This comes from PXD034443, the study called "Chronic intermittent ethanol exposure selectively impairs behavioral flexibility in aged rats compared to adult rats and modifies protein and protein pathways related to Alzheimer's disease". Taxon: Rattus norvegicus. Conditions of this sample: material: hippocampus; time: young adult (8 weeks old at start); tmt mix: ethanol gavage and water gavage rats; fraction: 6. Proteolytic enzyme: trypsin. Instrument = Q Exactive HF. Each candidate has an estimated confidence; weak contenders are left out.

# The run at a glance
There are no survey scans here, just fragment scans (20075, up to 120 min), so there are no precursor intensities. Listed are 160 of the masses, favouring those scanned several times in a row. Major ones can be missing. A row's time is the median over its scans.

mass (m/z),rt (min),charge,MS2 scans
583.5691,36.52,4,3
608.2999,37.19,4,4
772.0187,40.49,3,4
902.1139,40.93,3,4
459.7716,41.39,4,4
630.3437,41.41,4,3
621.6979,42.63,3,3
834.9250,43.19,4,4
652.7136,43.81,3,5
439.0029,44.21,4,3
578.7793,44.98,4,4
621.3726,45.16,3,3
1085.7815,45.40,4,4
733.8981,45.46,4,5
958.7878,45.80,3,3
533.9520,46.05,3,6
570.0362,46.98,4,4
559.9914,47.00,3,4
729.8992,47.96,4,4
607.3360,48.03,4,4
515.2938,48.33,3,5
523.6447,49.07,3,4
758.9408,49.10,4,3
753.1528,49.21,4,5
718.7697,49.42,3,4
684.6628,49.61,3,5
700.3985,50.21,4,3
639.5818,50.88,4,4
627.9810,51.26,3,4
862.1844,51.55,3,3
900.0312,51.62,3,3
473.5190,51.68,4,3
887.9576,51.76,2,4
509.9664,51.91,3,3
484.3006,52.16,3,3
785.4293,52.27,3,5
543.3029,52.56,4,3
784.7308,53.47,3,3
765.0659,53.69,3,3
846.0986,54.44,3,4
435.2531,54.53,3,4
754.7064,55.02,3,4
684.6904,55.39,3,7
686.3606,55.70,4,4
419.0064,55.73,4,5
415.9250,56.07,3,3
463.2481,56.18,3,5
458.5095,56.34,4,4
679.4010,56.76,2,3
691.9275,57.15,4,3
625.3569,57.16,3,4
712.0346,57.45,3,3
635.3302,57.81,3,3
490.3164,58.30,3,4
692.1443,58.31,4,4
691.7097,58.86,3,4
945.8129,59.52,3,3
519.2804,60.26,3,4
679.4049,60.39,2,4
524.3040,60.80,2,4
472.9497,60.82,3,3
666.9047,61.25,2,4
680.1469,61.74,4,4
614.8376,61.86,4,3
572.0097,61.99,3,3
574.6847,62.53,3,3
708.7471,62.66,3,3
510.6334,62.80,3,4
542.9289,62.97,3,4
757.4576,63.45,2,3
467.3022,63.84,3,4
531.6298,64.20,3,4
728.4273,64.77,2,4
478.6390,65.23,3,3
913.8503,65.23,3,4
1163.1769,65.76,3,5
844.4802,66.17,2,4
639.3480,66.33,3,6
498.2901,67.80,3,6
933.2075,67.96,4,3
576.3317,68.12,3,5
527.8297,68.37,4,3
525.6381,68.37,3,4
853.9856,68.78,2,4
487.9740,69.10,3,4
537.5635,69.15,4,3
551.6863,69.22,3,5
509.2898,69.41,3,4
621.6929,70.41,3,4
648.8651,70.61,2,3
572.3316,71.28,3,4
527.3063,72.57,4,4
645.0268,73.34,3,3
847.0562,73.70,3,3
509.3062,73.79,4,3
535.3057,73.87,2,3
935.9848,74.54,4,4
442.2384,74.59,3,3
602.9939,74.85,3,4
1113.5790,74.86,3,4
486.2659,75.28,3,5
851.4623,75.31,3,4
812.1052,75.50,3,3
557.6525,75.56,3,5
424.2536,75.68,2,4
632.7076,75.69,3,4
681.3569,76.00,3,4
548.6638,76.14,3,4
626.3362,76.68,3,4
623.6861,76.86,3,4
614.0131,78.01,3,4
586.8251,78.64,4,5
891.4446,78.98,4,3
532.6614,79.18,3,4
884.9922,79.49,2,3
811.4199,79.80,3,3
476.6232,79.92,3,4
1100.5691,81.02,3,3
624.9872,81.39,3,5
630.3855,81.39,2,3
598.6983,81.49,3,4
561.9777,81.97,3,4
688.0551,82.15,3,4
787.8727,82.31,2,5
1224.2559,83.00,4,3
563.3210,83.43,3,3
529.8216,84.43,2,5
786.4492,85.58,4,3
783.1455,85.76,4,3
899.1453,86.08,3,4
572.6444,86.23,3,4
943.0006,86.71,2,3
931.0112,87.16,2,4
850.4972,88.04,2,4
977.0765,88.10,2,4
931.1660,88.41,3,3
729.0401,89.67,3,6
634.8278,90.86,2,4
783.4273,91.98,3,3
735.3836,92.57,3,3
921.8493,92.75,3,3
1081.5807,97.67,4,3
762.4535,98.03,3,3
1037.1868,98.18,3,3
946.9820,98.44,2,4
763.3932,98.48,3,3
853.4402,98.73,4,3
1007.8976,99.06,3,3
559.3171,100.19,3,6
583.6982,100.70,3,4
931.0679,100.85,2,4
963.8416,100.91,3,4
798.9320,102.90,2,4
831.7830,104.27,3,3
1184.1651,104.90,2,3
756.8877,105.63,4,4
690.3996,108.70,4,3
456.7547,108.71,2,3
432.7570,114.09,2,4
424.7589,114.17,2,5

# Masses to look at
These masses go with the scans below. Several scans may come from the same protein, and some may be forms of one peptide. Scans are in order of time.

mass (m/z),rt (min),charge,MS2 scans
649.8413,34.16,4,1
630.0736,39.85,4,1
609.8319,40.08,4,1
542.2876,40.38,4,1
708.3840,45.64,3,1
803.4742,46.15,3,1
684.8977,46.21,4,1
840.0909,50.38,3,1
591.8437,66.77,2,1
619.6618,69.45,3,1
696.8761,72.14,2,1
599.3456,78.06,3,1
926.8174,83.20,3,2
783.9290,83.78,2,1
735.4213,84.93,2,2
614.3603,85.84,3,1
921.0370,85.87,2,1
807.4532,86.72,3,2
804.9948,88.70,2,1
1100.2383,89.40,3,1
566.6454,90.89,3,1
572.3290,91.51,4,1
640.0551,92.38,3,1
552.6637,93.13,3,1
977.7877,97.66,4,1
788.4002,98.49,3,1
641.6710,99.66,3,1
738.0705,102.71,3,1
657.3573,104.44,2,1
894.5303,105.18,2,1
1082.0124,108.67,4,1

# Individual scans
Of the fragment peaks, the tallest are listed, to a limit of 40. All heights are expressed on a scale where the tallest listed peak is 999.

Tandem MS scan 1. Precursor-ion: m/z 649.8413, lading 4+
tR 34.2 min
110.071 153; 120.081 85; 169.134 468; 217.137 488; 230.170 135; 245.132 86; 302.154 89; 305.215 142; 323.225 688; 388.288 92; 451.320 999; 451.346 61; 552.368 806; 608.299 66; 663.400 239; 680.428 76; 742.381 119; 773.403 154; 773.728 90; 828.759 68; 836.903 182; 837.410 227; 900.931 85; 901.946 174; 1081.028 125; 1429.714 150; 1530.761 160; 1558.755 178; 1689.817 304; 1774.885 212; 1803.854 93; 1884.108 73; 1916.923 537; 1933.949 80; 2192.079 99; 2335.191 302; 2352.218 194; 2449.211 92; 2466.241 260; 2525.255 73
Assignments: {"y1": 451.320, "y2": 552.368, "y3": 680.428, "b14²⁺": 901.946, "b15": 1916.923, "y3-NH3": 663.400, "y17-H2O²⁺": 1081.028, "immonium H": 110.071, "immonium F": 120.081, "whole tag": 305.215}
Best hit: (tmtpro)-IMGFHRPGSGAEEENQTK(tmtpro) [90%]
From: Guided entry of tail-anchored proteins factor CAMLG (Camlg, Q6DGG9)

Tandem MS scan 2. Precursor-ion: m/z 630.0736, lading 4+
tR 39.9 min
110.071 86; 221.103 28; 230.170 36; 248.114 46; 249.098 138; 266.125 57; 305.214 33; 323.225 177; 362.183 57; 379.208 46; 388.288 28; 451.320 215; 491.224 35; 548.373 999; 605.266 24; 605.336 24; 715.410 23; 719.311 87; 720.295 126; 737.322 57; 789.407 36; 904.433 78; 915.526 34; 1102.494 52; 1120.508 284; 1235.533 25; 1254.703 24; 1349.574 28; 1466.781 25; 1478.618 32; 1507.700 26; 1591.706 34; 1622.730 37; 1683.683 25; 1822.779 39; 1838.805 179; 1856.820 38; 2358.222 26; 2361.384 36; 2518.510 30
Assignments: {"y1": 451.320, "y2": 548.373, "b14": 1856.820, "b11-H2O": 1507.700, "b12-H2O": 1622.730, "b14-H2O": 1838.805, "immonium H": 110.071, "whole tag": 305.214}
Best hit: (tmtpro)-QHLENDPGSNEDTDIPK(tmtpro) [60%]; or none of these [40%]
From: Thioredoxin-like protein 1 (Txnl1, Q920J4), if the peptide is right

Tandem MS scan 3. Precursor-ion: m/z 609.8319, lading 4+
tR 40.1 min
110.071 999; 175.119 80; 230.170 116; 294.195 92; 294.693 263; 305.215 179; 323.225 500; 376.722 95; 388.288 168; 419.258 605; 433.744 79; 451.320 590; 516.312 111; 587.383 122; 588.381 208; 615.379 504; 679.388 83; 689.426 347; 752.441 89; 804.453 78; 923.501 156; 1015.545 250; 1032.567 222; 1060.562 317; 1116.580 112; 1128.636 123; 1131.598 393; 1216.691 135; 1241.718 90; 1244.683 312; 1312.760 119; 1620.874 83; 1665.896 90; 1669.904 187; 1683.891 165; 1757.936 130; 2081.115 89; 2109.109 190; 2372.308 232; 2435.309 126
Assignments: {"y1": 451.320, "y2": 588.381, "y2²⁺": 294.693, "y3": 689.426, "y4": 804.453, "b1": 419.258, "b2": 516.312, "b3": 615.379, "b4": 752.441, "b4²⁺": 376.722, "b5²⁺": 433.744, "b6": 923.501, "b7": 1060.562, "b8": 1131.598, "b9": 1244.683, "b10²⁺": 679.388, "y6-CH4SO": 1015.545, "y7-CH4SO": 1128.636, "y8-CH4SO": 1241.718, "y9-CH4SO": 1312.760, "y12-CH4SO": 1620.874, "y13-CH4SO": 1757.936, "b13-CH4SO": 1683.891, "a3": 587.383, "a7": 1032.567, "a9": 1216.691, "immonium H": 110.071, "whole tag": 305.215}
Best hit: (tmtpro)-NPVHNGHALLM(ox)QDTHK(tmtpro) [99%]
From: Bifunctional 3'-phosphoadenosine 5'-phosphosulfate synthase 1 (Papss1, A0A0G2K0L0)

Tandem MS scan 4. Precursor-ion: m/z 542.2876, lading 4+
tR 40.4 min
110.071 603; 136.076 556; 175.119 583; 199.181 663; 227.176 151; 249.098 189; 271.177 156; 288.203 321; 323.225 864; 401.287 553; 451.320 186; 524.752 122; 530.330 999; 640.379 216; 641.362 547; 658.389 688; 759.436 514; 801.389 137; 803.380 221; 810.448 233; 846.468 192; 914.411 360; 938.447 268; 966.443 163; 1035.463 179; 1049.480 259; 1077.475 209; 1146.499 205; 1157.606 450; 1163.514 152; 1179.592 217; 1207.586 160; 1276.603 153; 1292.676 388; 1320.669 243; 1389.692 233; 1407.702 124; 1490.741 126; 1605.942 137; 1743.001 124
Assignments: {"y1": 175.119, "y2": 288.203, "y3": 401.287, "y4": 530.330, "y5": 658.389, "y6": 759.436, "y7": 846.468, "b7": 1157.606, "b8": 1320.669, "b9": 1407.702, "y2-NH3": 271.177, "y5-H2O": 640.379, "y5-NH3": 641.362, "b9-H2O": 1389.692, "b10-H2O": 1490.741, "a8": 1292.676, "int. LL-CO": 199.181, "int. LL": 227.176, "immonium H": 110.071, "immonium Y": 136.076}
Best hit: (tmtpro)-IIQHC(cam)SNYSTQELLR [99%]
From: Dynamin-1-like protein (Dnm1l, O35303)

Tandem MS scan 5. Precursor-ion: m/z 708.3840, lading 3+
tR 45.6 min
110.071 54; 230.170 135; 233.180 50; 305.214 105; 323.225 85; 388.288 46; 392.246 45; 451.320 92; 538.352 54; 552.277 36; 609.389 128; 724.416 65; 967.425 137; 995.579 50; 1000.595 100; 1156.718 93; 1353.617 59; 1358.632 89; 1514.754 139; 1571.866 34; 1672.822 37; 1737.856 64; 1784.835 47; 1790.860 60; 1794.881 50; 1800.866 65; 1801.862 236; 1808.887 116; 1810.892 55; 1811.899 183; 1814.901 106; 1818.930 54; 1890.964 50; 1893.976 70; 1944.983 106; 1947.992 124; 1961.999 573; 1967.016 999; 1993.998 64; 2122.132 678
Assignments: {"y1": 451.320, "y2": 538.352, "y3": 609.389, "y4": 724.416, "y5": 1156.718, "y8": 1571.866, "b1": 392.246, "b2": 552.277, "b5": 967.425, "b7": 1514.754, "b9": 1672.822, "whole tag": 305.214}
Best hit: (tmtpro)-SC(cam)WNDK(tmtpro)DASK(tmtpro) [99%]
From: Peroxisomal biogenesis factor 3 (Pex3, Q9JJK4)

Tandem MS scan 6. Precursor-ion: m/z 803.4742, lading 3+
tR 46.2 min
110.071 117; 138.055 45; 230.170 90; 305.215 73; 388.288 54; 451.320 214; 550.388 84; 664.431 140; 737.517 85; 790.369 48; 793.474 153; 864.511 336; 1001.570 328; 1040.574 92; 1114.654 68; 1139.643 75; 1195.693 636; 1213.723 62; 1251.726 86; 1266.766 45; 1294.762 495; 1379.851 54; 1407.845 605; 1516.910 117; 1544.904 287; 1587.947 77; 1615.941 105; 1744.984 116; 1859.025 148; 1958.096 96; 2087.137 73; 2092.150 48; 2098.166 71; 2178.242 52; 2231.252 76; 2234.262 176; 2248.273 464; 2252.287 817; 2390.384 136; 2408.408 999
Assignments: {"y1": 451.320, "y2": 550.388, "y3": 664.431, "y4": 793.474, "y5": 864.511, "y6": 1001.570, "y7": 1114.654, "y8": 1213.723, "b1": 737.517, "b5": 1195.693, "b6": 1294.762, "b7": 1407.845, "b8": 1544.904, "b9": 1615.941, "b10": 1744.984, "b11": 1859.025, "b12": 1958.096, "a6": 1266.766, "a7": 1379.851, "a8": 1516.910, "a9": 1587.947, "prec": 2408.408, "immonium H": 110.071, "whole tag": 305.215}
Best hit: (tmtpro)-K(tmtpro)TQNDVLHAENVK(tmtpro) [99%]
From: Radixin (Rdx, Q5PQK5)

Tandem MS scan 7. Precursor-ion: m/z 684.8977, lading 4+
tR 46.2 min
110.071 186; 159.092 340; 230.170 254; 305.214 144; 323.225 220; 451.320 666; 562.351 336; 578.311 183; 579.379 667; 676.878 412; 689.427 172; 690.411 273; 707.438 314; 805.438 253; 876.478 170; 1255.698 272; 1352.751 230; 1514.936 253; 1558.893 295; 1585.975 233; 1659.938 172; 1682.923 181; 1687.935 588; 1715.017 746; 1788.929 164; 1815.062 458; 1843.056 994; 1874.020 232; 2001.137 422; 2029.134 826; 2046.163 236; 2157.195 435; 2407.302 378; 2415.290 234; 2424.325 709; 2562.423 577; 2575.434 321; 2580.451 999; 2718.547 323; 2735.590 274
Assignments: {"y1": 451.320, "y2": 579.379, "y3": 707.438, "b5": 1514.936, "b6": 1585.975, "b7": 1715.017, "y2-NH3": 562.351, "y3-H2O": 689.427, "y3-NH3": 690.411, "immonium W": 159.092, "whole tag": 305.214}
Best hit: (tmtpro)-K(tmtpro)K(tmtpro)ESEAEEWQQK(tmtpro) [99%]
From: a variant or close relative of Radixin (Rdx, Q5PQK5)

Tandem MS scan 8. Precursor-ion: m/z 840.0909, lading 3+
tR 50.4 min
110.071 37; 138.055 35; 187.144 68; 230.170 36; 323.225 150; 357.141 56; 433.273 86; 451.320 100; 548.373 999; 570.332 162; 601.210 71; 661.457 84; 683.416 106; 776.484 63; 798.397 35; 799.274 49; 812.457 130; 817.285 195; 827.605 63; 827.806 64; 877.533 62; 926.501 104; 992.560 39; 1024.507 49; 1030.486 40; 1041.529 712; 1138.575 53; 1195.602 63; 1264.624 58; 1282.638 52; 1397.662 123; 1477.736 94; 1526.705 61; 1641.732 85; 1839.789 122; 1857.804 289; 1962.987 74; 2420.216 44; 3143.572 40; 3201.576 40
Assignments: {"y1": 451.320, "y2": 548.373, "y3": 661.457, "y4": 776.484, "y5": 877.533, "y6": 992.560, "y11": 1477.736, "b1": 433.273, "b2": 570.332, "b3": 683.416, "b4": 812.457, "b5": 926.501, "b6": 1041.529, "b7": 1138.575, "b8": 1195.602, "b9": 1282.638, "b10": 1397.662, "b11": 1526.705, "b12": 1641.732, "b14": 1857.804, "b6-NH3": 1024.507, "b9-H2O": 1264.624, "b14-H2O": 1839.789, "int. DPGS": 357.141, "int. PGSN(deam)ED": 601.210, "immonium H": 110.071}
Best hit: (tmtpro)-QHLENDPGSN(deam)EDTDIPK(tmtpro) [99%]
From: Thioredoxin-like protein 1 (Txnl1, Q920J4)

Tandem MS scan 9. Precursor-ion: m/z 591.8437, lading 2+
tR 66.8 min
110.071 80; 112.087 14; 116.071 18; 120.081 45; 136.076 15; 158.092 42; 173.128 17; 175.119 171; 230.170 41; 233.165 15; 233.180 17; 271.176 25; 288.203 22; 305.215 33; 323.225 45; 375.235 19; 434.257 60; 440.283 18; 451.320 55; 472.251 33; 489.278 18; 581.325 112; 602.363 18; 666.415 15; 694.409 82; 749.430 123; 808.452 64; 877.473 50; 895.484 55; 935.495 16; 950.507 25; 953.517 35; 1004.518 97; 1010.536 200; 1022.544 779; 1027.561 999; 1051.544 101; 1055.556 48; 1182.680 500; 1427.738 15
Assignments: {"y1": 175.119, "y2": 288.203, "y3": 375.235, "y4": 489.278, "y5": 602.363, "y6": 749.430, "b1": 434.257, "b2": 581.325, "b3": 694.409, "b4": 808.452, "b5": 895.484, "y1-NH3": 158.092, "y2-NH3": 271.176, "y4-NH3": 472.251, "b5-H2O": 877.473, "a3": 666.415, "prec": 1182.680, "immonium R-NH3": 112.087, "immonium F": 120.081, "whole tag": 305.215}
Best hit: (tmtpro)-EFINSLR [99%]
From: Glypican 5 (Gpc5, A0ABK0LRH5)

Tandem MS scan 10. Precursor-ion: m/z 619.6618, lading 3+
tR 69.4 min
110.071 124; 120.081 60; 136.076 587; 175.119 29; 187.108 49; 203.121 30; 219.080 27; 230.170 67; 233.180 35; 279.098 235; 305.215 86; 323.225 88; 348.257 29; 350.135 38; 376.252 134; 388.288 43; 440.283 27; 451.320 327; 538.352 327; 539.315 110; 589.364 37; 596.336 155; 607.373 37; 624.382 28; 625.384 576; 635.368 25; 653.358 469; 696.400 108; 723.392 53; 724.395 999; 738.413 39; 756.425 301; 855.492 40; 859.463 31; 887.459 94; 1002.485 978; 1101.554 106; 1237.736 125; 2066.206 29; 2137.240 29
Assignments: {"y1": 451.320, "y2": 538.352, "y3": 625.384, "y4": 756.425, "y5": 855.492, "b1": 376.252, "b2": 539.315, "b3": 596.336, "b4": 653.358, "b5": 724.395, "b6": 887.459, "b7": 1002.485, "b8": 1101.554, "y3-H2O": 607.373, "y4-H2O": 738.413, "a1": 348.257, "a5": 696.400, "a6": 859.463, "int. MS": 219.080, "int. YD": 279.098, "int. AYD": 350.135, "immonium Y": 136.076, "whole tag": 305.215}
Best hit: (tmtpro)-AYGGAYDVMSSK(tmtpro) [99%]
From: Propionyl-CoA carboxylase beta chain, mitochondrial (Pccb, A6I2G1)

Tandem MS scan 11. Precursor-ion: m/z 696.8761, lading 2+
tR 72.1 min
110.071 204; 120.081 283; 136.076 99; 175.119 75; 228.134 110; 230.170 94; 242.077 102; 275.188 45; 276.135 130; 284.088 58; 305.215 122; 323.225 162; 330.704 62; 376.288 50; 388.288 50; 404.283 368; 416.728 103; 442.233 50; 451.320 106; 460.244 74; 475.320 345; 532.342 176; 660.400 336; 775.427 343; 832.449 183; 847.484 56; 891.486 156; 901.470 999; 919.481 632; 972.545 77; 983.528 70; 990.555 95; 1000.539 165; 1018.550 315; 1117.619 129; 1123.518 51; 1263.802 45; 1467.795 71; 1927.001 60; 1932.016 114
Assignments: none made
Best hit: no peptide assigned

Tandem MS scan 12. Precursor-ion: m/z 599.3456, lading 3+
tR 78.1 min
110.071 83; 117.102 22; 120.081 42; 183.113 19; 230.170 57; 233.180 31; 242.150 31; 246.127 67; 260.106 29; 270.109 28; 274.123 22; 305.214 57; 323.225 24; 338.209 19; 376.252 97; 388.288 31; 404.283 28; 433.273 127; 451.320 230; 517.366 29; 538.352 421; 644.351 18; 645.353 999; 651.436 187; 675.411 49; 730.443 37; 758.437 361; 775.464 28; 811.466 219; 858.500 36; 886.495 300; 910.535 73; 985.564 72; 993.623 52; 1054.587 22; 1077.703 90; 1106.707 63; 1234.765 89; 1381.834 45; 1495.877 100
Assignments: {"y1": 451.320, "y2": 538.352, "y3": 651.436, "y4": 811.466, "y5": 910.535, "b1": 376.252, "b2": 433.273, "b4": 645.353, "b5": 758.437, "b6": 886.495, "b7": 985.564, "a5": 730.443, "a6": 858.500, "int. LQ": 242.150, "int. C(cam)L-CO": 246.127, "int. VC(cam)": 260.106, "int. GPD": 270.109, "int. C(cam)L": 274.123, "whole tag": 305.214}
Best hit: (tmtpro)-AGPDLQVC(cam)LSK(tmtpro) [99%]
From: Glypican 5 (Gpc5, A0ABK0LRH5)

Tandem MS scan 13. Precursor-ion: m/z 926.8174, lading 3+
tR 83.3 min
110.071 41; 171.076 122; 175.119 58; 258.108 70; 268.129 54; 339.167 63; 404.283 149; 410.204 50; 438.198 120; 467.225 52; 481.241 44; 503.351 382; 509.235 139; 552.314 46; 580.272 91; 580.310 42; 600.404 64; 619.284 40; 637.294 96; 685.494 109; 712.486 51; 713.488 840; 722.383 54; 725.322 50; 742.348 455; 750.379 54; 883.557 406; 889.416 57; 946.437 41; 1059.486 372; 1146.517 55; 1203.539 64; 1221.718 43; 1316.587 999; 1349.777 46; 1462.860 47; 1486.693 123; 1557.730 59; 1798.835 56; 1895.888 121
Assignments: none made
Best hit: no reliable match

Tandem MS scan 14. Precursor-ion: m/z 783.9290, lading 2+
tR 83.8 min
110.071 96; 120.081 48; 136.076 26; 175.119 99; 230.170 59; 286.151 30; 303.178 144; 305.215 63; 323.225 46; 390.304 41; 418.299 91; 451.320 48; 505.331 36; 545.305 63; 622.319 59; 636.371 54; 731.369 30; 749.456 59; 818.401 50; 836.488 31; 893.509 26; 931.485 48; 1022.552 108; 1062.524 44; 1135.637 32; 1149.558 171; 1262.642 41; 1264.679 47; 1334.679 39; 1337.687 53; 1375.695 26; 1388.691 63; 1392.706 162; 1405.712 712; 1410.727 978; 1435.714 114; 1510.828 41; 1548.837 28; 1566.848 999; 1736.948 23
Assignments: {"y1": 175.119, "y2": 303.178, "y4": 545.305, "y6": 731.369, "y7": 818.401, "y8": 931.485, "y9": 1062.524, "y10": 1149.558, "b1": 418.299, "b2": 505.331, "b3": 636.371, "b4": 749.456, "b5": 836.488, "b6": 893.509, "b7": 1022.552, "b8": 1135.637, "b9": 1264.679, "y2-NH3": 286.151, "a1": 390.304, "prec": 1566.848, "whole tag": 305.215}
Best hit: (tmtpro)-LSMLSGELEQR [99%]
From: Coiled-coil domain containing 92 (Ccdc92, A0ABK0LGU1)

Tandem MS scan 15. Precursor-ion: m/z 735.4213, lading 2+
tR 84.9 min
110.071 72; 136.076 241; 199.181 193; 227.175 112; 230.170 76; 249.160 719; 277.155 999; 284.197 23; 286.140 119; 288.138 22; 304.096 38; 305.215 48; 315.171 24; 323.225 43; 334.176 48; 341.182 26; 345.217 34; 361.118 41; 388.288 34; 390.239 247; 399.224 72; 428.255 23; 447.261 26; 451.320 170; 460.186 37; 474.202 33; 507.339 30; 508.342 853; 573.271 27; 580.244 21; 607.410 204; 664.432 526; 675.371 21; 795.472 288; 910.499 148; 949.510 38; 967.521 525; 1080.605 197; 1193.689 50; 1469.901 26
Assignments: {"y1": 451.320, "y2": 508.342, "y3": 607.410, "y4": 664.432, "y5": 795.472, "y6": 910.499, "y7": 967.521, "y8": 1080.605, "y9": 1193.689, "b2": 277.155, "b3": 390.239, "b6": 675.371, "y7-H2O": 949.510, "a2": 249.160, "int. II-CO": 199.181, "int. II": 227.175, "int. IIG": 284.197, "int. IGD": 286.140, "int. MGV": 288.138, "int. GDM": 304.096, "int. GDMG": 361.118, "int. IIGD": 399.224, "immonium Y": 136.076, "whole tag": 305.215}
Best hit: YIIIGDMGVGK(tmtpro) [99%]
From: Ras-related protein Rab-14 (Rab14, P61107)

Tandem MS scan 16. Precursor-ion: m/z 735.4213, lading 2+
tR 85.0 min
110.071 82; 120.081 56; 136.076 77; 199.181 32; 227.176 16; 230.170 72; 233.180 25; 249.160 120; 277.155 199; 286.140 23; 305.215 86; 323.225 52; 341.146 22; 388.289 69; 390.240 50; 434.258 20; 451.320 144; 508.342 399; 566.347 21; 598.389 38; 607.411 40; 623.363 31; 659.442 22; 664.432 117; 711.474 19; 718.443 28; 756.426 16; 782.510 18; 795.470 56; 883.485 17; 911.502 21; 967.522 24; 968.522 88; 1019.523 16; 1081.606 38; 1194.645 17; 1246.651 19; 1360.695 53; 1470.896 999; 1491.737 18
Same precursor as scan 15 and at about the same time. The peaks in common include that scan's b2, b3, y1, y2, y3, y4, y5 and y7.
Assignments: {"y1": 451.320, "y2": 508.342, "y3": 607.411, "y4": 664.432, "y5": 795.470, "y7": 967.522, "b2": 277.155, "b3": 390.240, "b10": 1019.523, "a2": 249.160, "int. IGD": 286.140, "immonium Y": 136.076, "whole tag": 305.215}
Best hit: YIIIGDMGVGK(tmtpro) [99%]
From: Ras-related protein Rab-14 (Rab14, P61107)

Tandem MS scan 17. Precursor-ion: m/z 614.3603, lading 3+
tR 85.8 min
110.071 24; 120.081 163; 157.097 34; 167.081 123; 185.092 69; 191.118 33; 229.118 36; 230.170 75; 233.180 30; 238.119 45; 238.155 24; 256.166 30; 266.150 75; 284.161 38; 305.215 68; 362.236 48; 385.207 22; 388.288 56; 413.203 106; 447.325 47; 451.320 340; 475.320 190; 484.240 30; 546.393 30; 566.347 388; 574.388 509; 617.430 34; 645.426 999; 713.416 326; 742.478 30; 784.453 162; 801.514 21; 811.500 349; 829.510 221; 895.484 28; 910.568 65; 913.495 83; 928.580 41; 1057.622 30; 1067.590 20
Assignments: {"y1": 451.320, "y2": 566.347, "y3": 713.416, "y4": 784.453, "y5": 913.495, "b1": 362.236, "b2": 475.320, "b3": 574.388, "b4": 645.426, "b5": 742.478, "b6": 829.510, "b7": 928.580, "b8": 1057.622, "y5-H2O": 895.484, "b6-H2O": 811.500, "b7-H2O": 910.568, "a2": 447.325, "a3": 546.393, "a4": 617.430, "a6": 801.514, "int. PS-CO": 157.097, "int. PS-H2O": 167.081, "int. PS": 185.092, "int. VE": 229.118, "int. PSV-H2O": 266.150, "int. PSV": 284.161, "int. PSVE": 413.203, "int. PSVEA": 484.240, "immonium F": 120.081, "whole tag": 305.215}
Best hit: (tmtpro)-GIVAPSVEAFDK(tmtpro) [99%]
From: Adenylyl cyclase-associated protein 2 (Cap2, P52481)

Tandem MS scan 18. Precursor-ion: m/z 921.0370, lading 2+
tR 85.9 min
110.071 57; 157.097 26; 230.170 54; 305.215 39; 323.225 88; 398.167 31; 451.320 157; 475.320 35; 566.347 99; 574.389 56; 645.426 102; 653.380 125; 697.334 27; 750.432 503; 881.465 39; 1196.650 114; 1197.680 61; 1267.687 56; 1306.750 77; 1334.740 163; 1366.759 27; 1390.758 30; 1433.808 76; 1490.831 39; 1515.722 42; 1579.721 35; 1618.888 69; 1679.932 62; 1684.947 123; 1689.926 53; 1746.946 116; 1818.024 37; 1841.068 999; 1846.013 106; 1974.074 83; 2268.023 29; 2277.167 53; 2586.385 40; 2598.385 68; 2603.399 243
Same neutral mass as scan 17, at another charge and at about the same time. The peaks in common include that scan's b2, b3, b4, y1 and y2.
Assignments: {"y1": 451.320, "y2": 566.347, "y8": 1196.650, "y9": 1267.687, "y10": 1366.759, "b2": 475.320, "b3": 574.389, "b4": 645.426, "b11": 1390.758, "prec": 1841.068, "whole tag": 305.215}
Best hit: (tmtpro)-GIVAPSVEAFDK(tmtpro) [90%]
From: Adenylyl cyclase-associated protein 2 (Cap2, P52481)

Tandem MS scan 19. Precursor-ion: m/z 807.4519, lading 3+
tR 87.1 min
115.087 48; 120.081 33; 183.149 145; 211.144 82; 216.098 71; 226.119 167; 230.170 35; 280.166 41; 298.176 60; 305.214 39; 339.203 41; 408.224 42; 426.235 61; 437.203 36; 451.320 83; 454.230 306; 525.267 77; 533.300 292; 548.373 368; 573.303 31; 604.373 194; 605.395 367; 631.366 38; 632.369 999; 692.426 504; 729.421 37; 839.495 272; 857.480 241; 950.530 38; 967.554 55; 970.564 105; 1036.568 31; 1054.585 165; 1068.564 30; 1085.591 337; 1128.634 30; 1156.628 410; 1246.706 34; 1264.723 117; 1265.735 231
Assignments: {"y1": 451.320, "y2": 548.373, "y3": 605.395, "y4": 692.426, "y5": 839.495, "y6": 967.554, "y7": 1054.585, "y9": 1264.723, "b3": 533.300, "b4": 632.369, "b5": 729.421, "b6": 857.480, "b7": 970.564, "b8": 1085.591, "b9": 1156.628, "y6-NH3": 950.530, "y7-H2O": 1036.568, "y9-H2O": 1246.706, "b8-NH3": 1068.564, "a4": 604.373, "a9": 1128.634, "int. PI-CO": 183.149, "int. PI": 211.144, "int. SQ": 216.098, "int. PQ": 226.119, "int. PIS-H2O": 280.166, "int. PIS": 298.176, "int. PQL": 339.203, "int. PISQ": 426.235, "int. PQLD": 454.230, "int. PQLDA": 525.267, "int. PISQF": 573.303, "immonium F": 120.081, "whole tag": 305.214}
Best hit: (tmtpro)-GGNVPQLDAPISQFSGPK(tmtpro) [99%]
From: Calcium dependent secretion activator (Cadps, A0A8I6AI45)

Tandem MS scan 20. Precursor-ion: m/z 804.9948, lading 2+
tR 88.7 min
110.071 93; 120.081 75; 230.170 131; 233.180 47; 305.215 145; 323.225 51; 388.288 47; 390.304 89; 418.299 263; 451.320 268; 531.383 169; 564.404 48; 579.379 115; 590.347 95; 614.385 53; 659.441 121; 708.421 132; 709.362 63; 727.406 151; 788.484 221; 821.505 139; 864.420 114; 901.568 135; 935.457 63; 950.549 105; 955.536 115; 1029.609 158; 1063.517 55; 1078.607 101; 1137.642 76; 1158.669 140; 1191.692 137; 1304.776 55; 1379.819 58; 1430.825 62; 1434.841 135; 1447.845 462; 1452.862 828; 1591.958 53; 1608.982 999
Assignments: {"y1": 451.320, "y2": 579.379, "y3": 708.421, "y4": 821.505, "y5": 950.549, "y6": 1078.607, "y7": 1191.692, "b1": 418.299, "b2": 531.383, "b3": 659.441, "b4": 788.484, "b5": 901.568, "b7": 1158.669, "a1": 390.304, "prec": 1608.982, "whole tag": 305.215}
Best hit: (tmtpro)-LLQELEQK(tmtpro) [99%]
From: Coiled-coil domain containing 92 (Ccdc92, A0ABK0LGU1)

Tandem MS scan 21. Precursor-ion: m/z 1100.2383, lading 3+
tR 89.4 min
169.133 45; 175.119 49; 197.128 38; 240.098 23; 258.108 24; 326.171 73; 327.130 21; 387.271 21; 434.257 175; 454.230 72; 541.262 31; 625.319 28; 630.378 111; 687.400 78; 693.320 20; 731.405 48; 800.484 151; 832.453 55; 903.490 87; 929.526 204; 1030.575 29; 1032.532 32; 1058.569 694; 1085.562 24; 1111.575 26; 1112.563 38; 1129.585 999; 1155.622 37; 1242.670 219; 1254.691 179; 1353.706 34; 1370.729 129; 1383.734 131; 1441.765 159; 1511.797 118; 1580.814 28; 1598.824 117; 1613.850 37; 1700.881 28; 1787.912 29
Assignments: {"y1": 175.119, "y3": 387.271, "y6": 731.405, "y7": 832.453, "y8": 903.490, "y9": 1032.532, "y10": 1129.585, "y11": 1242.670, "y12": 1370.729, "y13": 1441.765, "y15": 1613.850, "y16": 1700.881, "y17": 1787.912, "b1": 434.257, "b3": 630.378, "b4": 687.400, "b5": 800.484, "b6": 929.526, "b7": 1058.569, "b8": 1155.622, "b9": 1254.691, "b10": 1383.734, "b11": 1511.797, "b12": 1598.824, "y10-H2O": 1111.575, "y10-NH3": 1112.563, "y12-NH3": 1353.706, "b12-H2O": 1580.814, "a7": 1030.575, "int. PV-CO": 169.133, "int. PV": 197.128, "int. EQ-H2O": 240.098, "int. EQ": 258.108, "int. EPV": 326.171, "int. PVEQ": 454.230, "int. PVEQS": 541.262, "int. PVGLEE": 625.319}
Best hit: (tmtpro)-EPVGLEEPVEQSSTAAQLPEATSQELVR [99%]
From: Scaffold attachment factor B2 (Safb2, A0A8I6AJV7)

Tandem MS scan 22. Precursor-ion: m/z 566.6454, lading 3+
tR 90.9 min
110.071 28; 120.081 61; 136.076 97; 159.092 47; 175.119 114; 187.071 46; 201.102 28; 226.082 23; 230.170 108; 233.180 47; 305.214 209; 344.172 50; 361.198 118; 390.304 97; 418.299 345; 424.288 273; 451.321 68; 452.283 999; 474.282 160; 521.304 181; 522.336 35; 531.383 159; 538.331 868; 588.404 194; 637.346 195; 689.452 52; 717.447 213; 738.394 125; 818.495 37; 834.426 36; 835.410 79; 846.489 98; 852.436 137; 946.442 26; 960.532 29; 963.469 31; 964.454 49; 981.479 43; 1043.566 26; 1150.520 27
Assignments: {"y1": 175.119, "y2": 361.198, "y3": 474.282, "y4": 637.346, "y5": 738.394, "y6": 852.436, "y7": 981.479, "b1": 418.299, "b2": 531.383, "b3": 588.404, "b4": 717.447, "b5": 846.489, "b6": 960.532, "y2-NH3": 344.172, "y6-H2O": 834.426, "y6-NH3": 835.410, "y7-H2O": 963.469, "y7-NH3": 964.454, "y9-NH3": 1150.520, "b7-H2O": 1043.566, "a1": 390.304, "a4": 689.452, "a5": 818.495, "int. GE": 187.071, "immonium Y": 136.076, "immonium W": 159.092, "whole tag": 305.214}
Best hit: (tmtpro)-ILGEENTYLWR [99%]
From: Solute carrier family 25 member 3 (Slc25a3, P16036)

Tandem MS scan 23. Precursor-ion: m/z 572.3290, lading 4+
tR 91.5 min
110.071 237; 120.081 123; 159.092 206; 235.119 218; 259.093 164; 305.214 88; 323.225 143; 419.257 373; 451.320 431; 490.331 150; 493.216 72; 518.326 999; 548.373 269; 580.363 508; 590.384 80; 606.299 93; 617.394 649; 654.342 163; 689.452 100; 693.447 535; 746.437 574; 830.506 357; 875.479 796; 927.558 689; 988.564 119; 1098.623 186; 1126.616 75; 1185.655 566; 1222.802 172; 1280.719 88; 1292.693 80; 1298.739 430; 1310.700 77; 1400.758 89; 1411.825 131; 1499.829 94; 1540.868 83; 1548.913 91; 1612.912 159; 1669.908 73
Assignments: {"y1": 451.320, "y2": 580.363, "y3": 693.447, "y4": 830.506, "y5": 927.558, "y7": 1098.623, "y8": 1185.655, "y9": 1298.739, "y10": 1411.825, "y11": 1540.868, "y12": 1669.908, "b1": 419.257, "b2": 518.326, "b3": 617.394, "b4": 746.437, "b5": 875.479, "b6": 988.564, "y9-H2O": 1280.719, "a2": 490.331, "int. PH": 235.119, "int. EE": 259.093, "immonium H": 110.071, "whole tag": 305.214}
Best hit: (tmtpro)-NVVEELLSGNPHIEK(tmtpro) [99%]
From: Calcineurin B homologous protein 3 (Tesc, A0ABK0LJW1)

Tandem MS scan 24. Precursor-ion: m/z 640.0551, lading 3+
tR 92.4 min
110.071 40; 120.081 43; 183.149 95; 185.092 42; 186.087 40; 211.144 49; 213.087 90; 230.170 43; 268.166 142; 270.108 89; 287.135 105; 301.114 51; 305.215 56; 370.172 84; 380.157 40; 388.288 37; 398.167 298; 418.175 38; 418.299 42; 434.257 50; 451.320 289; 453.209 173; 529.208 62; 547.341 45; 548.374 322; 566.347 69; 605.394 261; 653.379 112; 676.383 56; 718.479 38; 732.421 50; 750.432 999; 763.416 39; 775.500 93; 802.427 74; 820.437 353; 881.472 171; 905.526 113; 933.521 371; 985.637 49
Assignments: {"y1": 451.320, "y2": 548.374, "y3": 605.394, "y4": 718.479, "y5": 775.500, "y7": 985.637, "b1": 434.257, "b2": 547.341, "b3": 676.383, "b4": 763.416, "b5": 820.437, "b6": 933.521, "b5-H2O": 802.427, "a6": 905.526, "int. GLP": 268.166, "whole tag": 305.215}
Best hit: (tmtpro)-EIESGLPLGLGPK(tmtpro) [99%]
From: FERM and PDZ domain-containing protein 4 (Frmpd3, A0A8I5ZZJ0)

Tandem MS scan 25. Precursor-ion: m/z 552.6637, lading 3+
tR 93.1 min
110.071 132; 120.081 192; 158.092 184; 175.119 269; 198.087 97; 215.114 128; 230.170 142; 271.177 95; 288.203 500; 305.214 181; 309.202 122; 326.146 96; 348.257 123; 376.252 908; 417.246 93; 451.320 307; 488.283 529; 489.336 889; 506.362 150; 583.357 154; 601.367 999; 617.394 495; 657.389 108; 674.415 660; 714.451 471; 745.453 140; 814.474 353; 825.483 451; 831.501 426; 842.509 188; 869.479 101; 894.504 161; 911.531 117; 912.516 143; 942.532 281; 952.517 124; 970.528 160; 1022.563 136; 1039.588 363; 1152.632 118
Assignments: {"y1": 175.119, "y2": 288.203, "y3": 417.246, "y4": 488.283, "y5": 601.367, "y6": 714.451, "y7": 842.509, "y8": 911.531, "y10": 1039.588, "b1": 376.252, "b2": 489.336, "b3": 617.394, "b4": 674.415, "b5": 745.453, "b6": 814.474, "b7": 942.532, "y1-NH3": 158.092, "y2-NH3": 271.177, "y5-H2O": 583.357, "y7-NH3": 825.483, "y8-NH3": 894.504, "y10-NH3": 1022.563, "b4-NH3": 657.389, "a1": 348.257, "int. S(-h2o)Q": 198.087, "int. QGAS(-h2o)": 326.146, "whole tag": 305.214}
Best hit: (tmtpro)-ALQGAS(-h2o)QIIAEIR [90%]
From: Dynamin-1-like protein (Dnm1l, O35303)

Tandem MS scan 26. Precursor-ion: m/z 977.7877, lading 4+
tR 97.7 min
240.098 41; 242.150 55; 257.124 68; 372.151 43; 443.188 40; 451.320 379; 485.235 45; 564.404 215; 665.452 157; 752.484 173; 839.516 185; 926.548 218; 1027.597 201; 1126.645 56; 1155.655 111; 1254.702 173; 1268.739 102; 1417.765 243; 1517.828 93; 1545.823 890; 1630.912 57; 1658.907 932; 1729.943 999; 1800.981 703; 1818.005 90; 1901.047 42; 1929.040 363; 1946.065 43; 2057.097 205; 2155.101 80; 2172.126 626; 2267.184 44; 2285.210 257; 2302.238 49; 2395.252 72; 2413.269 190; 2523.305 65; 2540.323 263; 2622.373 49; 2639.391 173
Assignments: {"y1": 451.320, "y2": 564.404, "y3": 665.452, "y4": 752.484, "y5": 839.516, "y6": 926.548, "y7": 1027.597, "y8": 1155.655, "y9": 1268.739, "b4": 1126.645, "b5": 1254.702, "b6": 1417.765, "b7": 1545.823, "b8": 1658.907, "b9": 1729.943, "b10": 1800.981, "b11": 1929.040, "b12": 2057.097, "b13": 2172.126, "b14": 2285.210, "b15": 2413.269, "b13-NH3": 2155.101, "b14-H2O": 2267.184, "b15-H2O": 2395.252, "b16-H2O": 2523.305, "b17-H2O": 2622.373, "a7": 1517.828, "a8": 1630.912, "a11": 1901.047, "int. QI": 242.150, "int. QQ": 257.124, "int. QQD": 372.151, "int. AQQD": 443.188, "int. QQDL": 485.235}
Best hit: (tmtpro)-K(tmtpro)MEEQYQIAAQQDLQQVLQTSSSTLK(tmtpro) [99%]
From: Glypican 5 (Gpc5, A0ABK0LRH5)

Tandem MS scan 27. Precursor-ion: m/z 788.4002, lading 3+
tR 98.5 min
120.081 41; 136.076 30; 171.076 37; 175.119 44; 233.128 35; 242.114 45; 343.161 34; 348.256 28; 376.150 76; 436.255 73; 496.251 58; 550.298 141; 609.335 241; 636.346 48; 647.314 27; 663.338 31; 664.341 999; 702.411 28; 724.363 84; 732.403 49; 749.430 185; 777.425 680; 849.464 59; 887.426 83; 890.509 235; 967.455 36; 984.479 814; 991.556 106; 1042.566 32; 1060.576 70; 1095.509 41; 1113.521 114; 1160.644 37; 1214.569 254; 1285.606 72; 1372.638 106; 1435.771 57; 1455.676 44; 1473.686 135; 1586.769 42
Assignments: {"y1": 175.119, "y4": 496.251, "y5": 609.335, "y6": 724.363, "y7": 887.426, "y8": 984.479, "y9": 1113.521, "y10": 1214.569, "y11": 1285.606, "y12": 1372.638, "y13": 1473.686, "y14": 1586.769, "b1": 436.255, "b2": 550.298, "b3": 664.341, "b4": 777.425, "b5": 890.509, "b6": 991.556, "y8-NH3": 967.455, "y9-H2O": 1095.509, "y13-H2O": 1455.676, "b3-NH3": 647.314, "b7-H2O": 1060.576, "a3": 636.346, "a4": 749.430, "int. PYD": 376.150, "immonium F": 120.081, "immonium Y": 136.076}
Best hit: (tmtpro)-MNNILTSATEPYDLSFSR [99%]
From: Shisa family member 6 (Shisa6, A0A8I6AEE6)

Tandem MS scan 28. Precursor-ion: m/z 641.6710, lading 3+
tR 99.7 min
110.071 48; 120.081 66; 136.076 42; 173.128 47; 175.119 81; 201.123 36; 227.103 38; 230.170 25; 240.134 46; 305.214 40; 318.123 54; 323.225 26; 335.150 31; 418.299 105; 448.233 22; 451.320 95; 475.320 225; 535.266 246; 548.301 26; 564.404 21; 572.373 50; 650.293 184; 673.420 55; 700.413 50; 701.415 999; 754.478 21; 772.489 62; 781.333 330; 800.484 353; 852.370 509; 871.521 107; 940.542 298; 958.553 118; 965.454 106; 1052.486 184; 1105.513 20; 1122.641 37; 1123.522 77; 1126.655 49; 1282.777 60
Assignments: {"y1": 175.119, "y2": 335.150, "y3": 448.233, "y4": 535.266, "y5": 650.293, "y6": 781.333, "y7": 852.370, "y8": 965.454, "y9": 1052.486, "y10": 1123.522, "b1": 418.299, "b2": 475.320, "b3": 572.373, "b4": 701.415, "b5": 800.484, "b6": 871.521, "b7": 958.553, "y2-NH3": 318.123, "y10-H2O": 1105.513, "b7-H2O": 940.542, "a4": 673.420, "a5": 772.489, "int. SL-CO": 173.128, "int. SL": 201.123, "int. PE": 227.103, "whole tag": 305.214}
Best hit: (tmtpro)-LGPEVASLAMDSLC(cam)R [99%]
From: Amine oxidase (Ppox, D3ZVN7)

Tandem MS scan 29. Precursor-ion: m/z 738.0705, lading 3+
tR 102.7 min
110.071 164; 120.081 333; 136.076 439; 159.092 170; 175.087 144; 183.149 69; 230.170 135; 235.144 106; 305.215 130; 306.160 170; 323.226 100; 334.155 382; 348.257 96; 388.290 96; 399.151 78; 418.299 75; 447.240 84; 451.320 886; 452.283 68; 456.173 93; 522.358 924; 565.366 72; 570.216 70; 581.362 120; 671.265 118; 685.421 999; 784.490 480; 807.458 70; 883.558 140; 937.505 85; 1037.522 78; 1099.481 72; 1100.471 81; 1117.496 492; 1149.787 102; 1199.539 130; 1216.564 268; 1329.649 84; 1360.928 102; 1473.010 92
Assignments: {"y1": 451.320, "y2": 522.358, "y3": 685.421, "y4": 784.490, "y5": 883.558, "b2": 334.155, "b3": 447.240, "b10": 1117.496, "b11": 1216.564, "b12": 1329.649, "b10-H2O": 1099.481, "b10-NH3": 1100.471, "b11-NH3": 1199.539, "a2": 306.160, "int. PDAD": 399.151, "immonium F": 120.081, "immonium Y": 136.076, "immonium W": 159.092, "whole tag": 305.215}
Best hit: FWITNGPDADVLVVYAK(tmtpro) [99%]
From: Isovaleryl-CoA dehydrogenase, mitochondrial (Ivd, P12007)

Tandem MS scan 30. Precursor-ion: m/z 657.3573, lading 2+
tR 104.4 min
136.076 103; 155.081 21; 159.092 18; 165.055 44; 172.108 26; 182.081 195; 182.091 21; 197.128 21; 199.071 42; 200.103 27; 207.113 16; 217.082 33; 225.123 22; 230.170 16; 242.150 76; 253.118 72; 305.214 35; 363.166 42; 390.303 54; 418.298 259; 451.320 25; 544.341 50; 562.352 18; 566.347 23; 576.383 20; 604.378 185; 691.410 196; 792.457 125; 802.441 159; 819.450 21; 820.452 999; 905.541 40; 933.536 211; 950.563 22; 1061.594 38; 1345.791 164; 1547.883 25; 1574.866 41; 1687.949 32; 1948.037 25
Assignments: {"y1": 182.081, "y2": 253.118, "b1": 418.298, "b2": 604.378, "b3": 691.410, "b4": 820.452, "b5": 933.536, "b6": 1061.594, "y3-H2O": 363.166, "b4-H2O": 802.441, "a1": 390.303, "a2": 576.383, "a4": 792.457, "a5": 905.541, "int. QA-CO": 172.108, "int. SE-H2O": 199.071, "int. QA": 200.103, "int. SE": 217.082, "int. LQ": 242.150, "immonium Y": 136.076, "immonium W": 159.092, "whole tag": 305.214}
Best hit: (tmtpro)-IWSELQAY [99%]
From: Adenylyl cyclase-associated protein 2 (Cap2, P52481)

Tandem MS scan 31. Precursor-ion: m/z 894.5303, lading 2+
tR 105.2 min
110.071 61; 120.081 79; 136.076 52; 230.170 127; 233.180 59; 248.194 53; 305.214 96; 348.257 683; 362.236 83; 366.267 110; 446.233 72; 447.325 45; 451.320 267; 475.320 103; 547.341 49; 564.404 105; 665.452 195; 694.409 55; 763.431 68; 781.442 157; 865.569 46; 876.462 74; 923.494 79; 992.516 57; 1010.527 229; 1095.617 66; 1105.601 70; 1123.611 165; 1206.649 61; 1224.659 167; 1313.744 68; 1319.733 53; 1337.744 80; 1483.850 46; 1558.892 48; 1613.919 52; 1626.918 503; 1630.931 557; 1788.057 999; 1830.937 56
Assignments: {"y1": 451.320, "y2": 564.404, "y3": 665.452, "y5": 865.569, "y9": 1313.744, "b1": 362.236, "b2": 475.320, "b6": 923.494, "b7": 1010.527, "b8": 1123.611, "b9": 1224.659, "b10": 1337.744, "b7-H2O": 992.516, "b8-H2O": 1105.601, "b9-H2O": 1206.649, "b10-H2O": 1319.733, "a2": 447.325, "a8": 1095.617, "prec": 1788.057, "immonium F": 120.081, "whole tag": 305.214}
Best hit: (tmtpro)-GIFN(-nh3)GFSITLK(tmtpro) [70%]; or none of these [30%]
From: Solute carrier family 25 member 3 (Slc25a3, P16036), if the peptide is right

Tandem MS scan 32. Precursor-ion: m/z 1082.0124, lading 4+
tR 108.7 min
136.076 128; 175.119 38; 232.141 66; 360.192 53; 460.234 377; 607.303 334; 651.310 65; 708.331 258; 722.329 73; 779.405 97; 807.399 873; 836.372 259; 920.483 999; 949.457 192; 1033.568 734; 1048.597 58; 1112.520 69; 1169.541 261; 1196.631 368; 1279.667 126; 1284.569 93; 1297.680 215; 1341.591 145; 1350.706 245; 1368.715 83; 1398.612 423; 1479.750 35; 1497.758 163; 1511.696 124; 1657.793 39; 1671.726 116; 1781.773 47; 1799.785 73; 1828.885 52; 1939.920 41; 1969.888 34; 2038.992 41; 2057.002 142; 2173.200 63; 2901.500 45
Assignments: {"y1": 175.119, "y2": 232.141, "y4": 460.234, "y5": 607.303, "y6": 722.329, "y7": 836.372, "y8": 949.457, "y9": 1112.520, "y10": 1169.541, "y11": 1284.569, "y12": 1341.591, "y13": 1398.612, "y14": 1511.696, "y15": 1671.726, "y16": 1799.785, "y18": 1969.888, "b3": 651.310, "b4": 708.331, "b5": 807.399, "b6": 920.483, "b7": 1033.568, "b8": 1196.631, "b9": 1297.680, "b10": 1368.715, "b11": 1497.758, "b12": 1657.793, "b16": 2057.002, "y16-H2O": 1781.773, "b9-H2O": 1279.667, "b10-H2O": 1350.706, "b11-H2O": 1479.750, "b15-H2O": 1939.920, "b16-H2O": 2038.992, "a5": 779.405, "immonium Y": 136.076}
Best hit: (tmtpro)-DC(cam)AGVILYTAEC(cam)ATQVALDGIQC(cam)LGGN(deam)GYINDFPMGR [99%]
From: Isovaleryl-CoA dehydrogenase, mitochondrial (Ivd, P12007)

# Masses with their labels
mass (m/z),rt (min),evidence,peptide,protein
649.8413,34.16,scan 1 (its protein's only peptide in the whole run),(tmtpro)-IMGFHRPGSGAEEENQTK(tmtpro),Camlg (rests on one peptide)
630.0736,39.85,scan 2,(tmtpro)-QHLENDPGSNEDTDIPK(tmtpro) (uncertain),"Txnl1, if the peptide is right"
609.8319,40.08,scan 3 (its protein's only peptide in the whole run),(tmtpro)-NPVHNGHALLM(ox)QDTHK(tmtpro),Papss1 (rests on one peptide)
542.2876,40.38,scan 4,(tmtpro)-IIQHC(cam)SNYSTQELLR,Dnm1l
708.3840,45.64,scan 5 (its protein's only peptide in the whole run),(tmtpro)-SC(cam)WNDK(tmtpro)DASK(tmtpro),Pex3 (rests on one peptide)
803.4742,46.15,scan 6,(tmtpro)-K(tmtpro)TQNDVLHAENVK(tmtpro),Rdx
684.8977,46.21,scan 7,(tmtpro)-K(tmtpro)K(tmtpro)ESEAEEWQQK(tmtpro),a variant or close relative of Rdx
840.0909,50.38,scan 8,(tmtpro)-QHLENDPGSN(deam)EDTDIPK(tmtpro),Txnl1
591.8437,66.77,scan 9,(tmtpro)-EFINSLR,Gpc5
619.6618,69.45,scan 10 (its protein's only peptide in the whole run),(tmtpro)-AYGGAYDVMSSK(tmtpro),Pccb (rests on one peptide)
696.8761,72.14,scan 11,not assigned,-
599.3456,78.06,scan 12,(tmtpro)-AGPDLQVC(cam)LSK(tmtpro),Gpc5
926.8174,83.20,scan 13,not assigned,-
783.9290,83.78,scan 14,(tmtpro)-LSMLSGELEQR,Ccdc92
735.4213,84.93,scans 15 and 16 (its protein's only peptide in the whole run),YIIIGDMGVGK(tmtpro),Rab14 (rests on one peptide)
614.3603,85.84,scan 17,(tmtpro)-GIVAPSVEAFDK(tmtpro),Cap2
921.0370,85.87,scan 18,(tmtpro)-GIVAPSVEAFDK(tmtpro),Cap2
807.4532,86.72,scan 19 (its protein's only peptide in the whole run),(tmtpro)-GGNVPQLDAPISQFSGPK(tmtpro),Cadps (rests on one peptide)
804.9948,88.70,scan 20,(tmtpro)-LLQELEQK(tmtpro),Ccdc92
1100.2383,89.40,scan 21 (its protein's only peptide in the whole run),(tmtpro)-EPVGLEEPVEQSSTAAQLPEATSQELVR,Safb2 (rests on one peptide)
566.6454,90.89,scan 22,(tmtpro)-ILGEENTYLWR,Slc25a3
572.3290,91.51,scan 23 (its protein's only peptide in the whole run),(tmtpro)-NVVEELLSGNPHIEK(tmtpro),Tesc (rests on one peptide)
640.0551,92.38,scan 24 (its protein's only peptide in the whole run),(tmtpro)-EIESGLPLGLGPK(tmtpro),Frmpd3 (rests on one peptide)
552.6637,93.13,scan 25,(tmtpro)-ALQGAS(-h2o)QIIAEIR,Dnm1l
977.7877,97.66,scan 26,(tmtpro)-K(tmtpro)MEEQYQIAAQQDLQQVLQTSSSTLK(tmtpro),Gpc5
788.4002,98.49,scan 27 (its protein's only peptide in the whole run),(tmtpro)-MNNILTSATEPYDLSFSR,Shisa6 (rests on one peptide)
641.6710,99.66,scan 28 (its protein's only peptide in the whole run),(tmtpro)-LGPEVASLAMDSLC(cam)R,Ppox (rests on one peptide)
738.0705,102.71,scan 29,FWITNGPDADVLVVYAK(tmtpro),Ivd
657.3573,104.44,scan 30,(tmtpro)-IWSELQAY,Cap2
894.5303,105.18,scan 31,(tmtpro)-GIFN(-nh3)GFSITLK(tmtpro) (uncertain),"Slc25a3, if the peptide is right"
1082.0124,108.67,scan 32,(tmtpro)-DC(cam)AGVILYTAEC(cam)ATQVALDGIQC(cam)LGGN(deam)GYINDFPMGR,Ivd

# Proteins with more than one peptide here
- Scans 4 and 25: 2 peptides of Dynamin-1-like protein (Dnm1l, O35303). These scans cover residues 455-469 and 738-750 of its 755 residues.
- Scans 6 and 7: 2 peptides of Radixin (Rdx, Q5PQK5) or of its close relatives.
- Scans 9, 12 and 26: 3 peptides of Glypican 5 (Gpc5, A0ABK0LRH5). These scans cover residues 127-137, 145-170 and 459-465 of its 645 residues.
- Scans 14 and 20: 2 peptides of Coiled-coil domain containing 92 (Ccdc92, A0ABK0LGU1). These scans cover residues 88-95 and 124-134 of its 331 residues.
- Scans 17, 18 and 30: 2 peptides of Adenylyl cyclase-associated protein 2 (Cap2, P52481). These scans cover residues 41-52 and 192-199 of its 477 residues.
- Scans 29 and 32: 2 peptides of Isovaleryl-CoA dehydrogenase, mitochondrial (Ivd, P12007). These scans cover residues 195-211 and 357-393 of its 424 residues.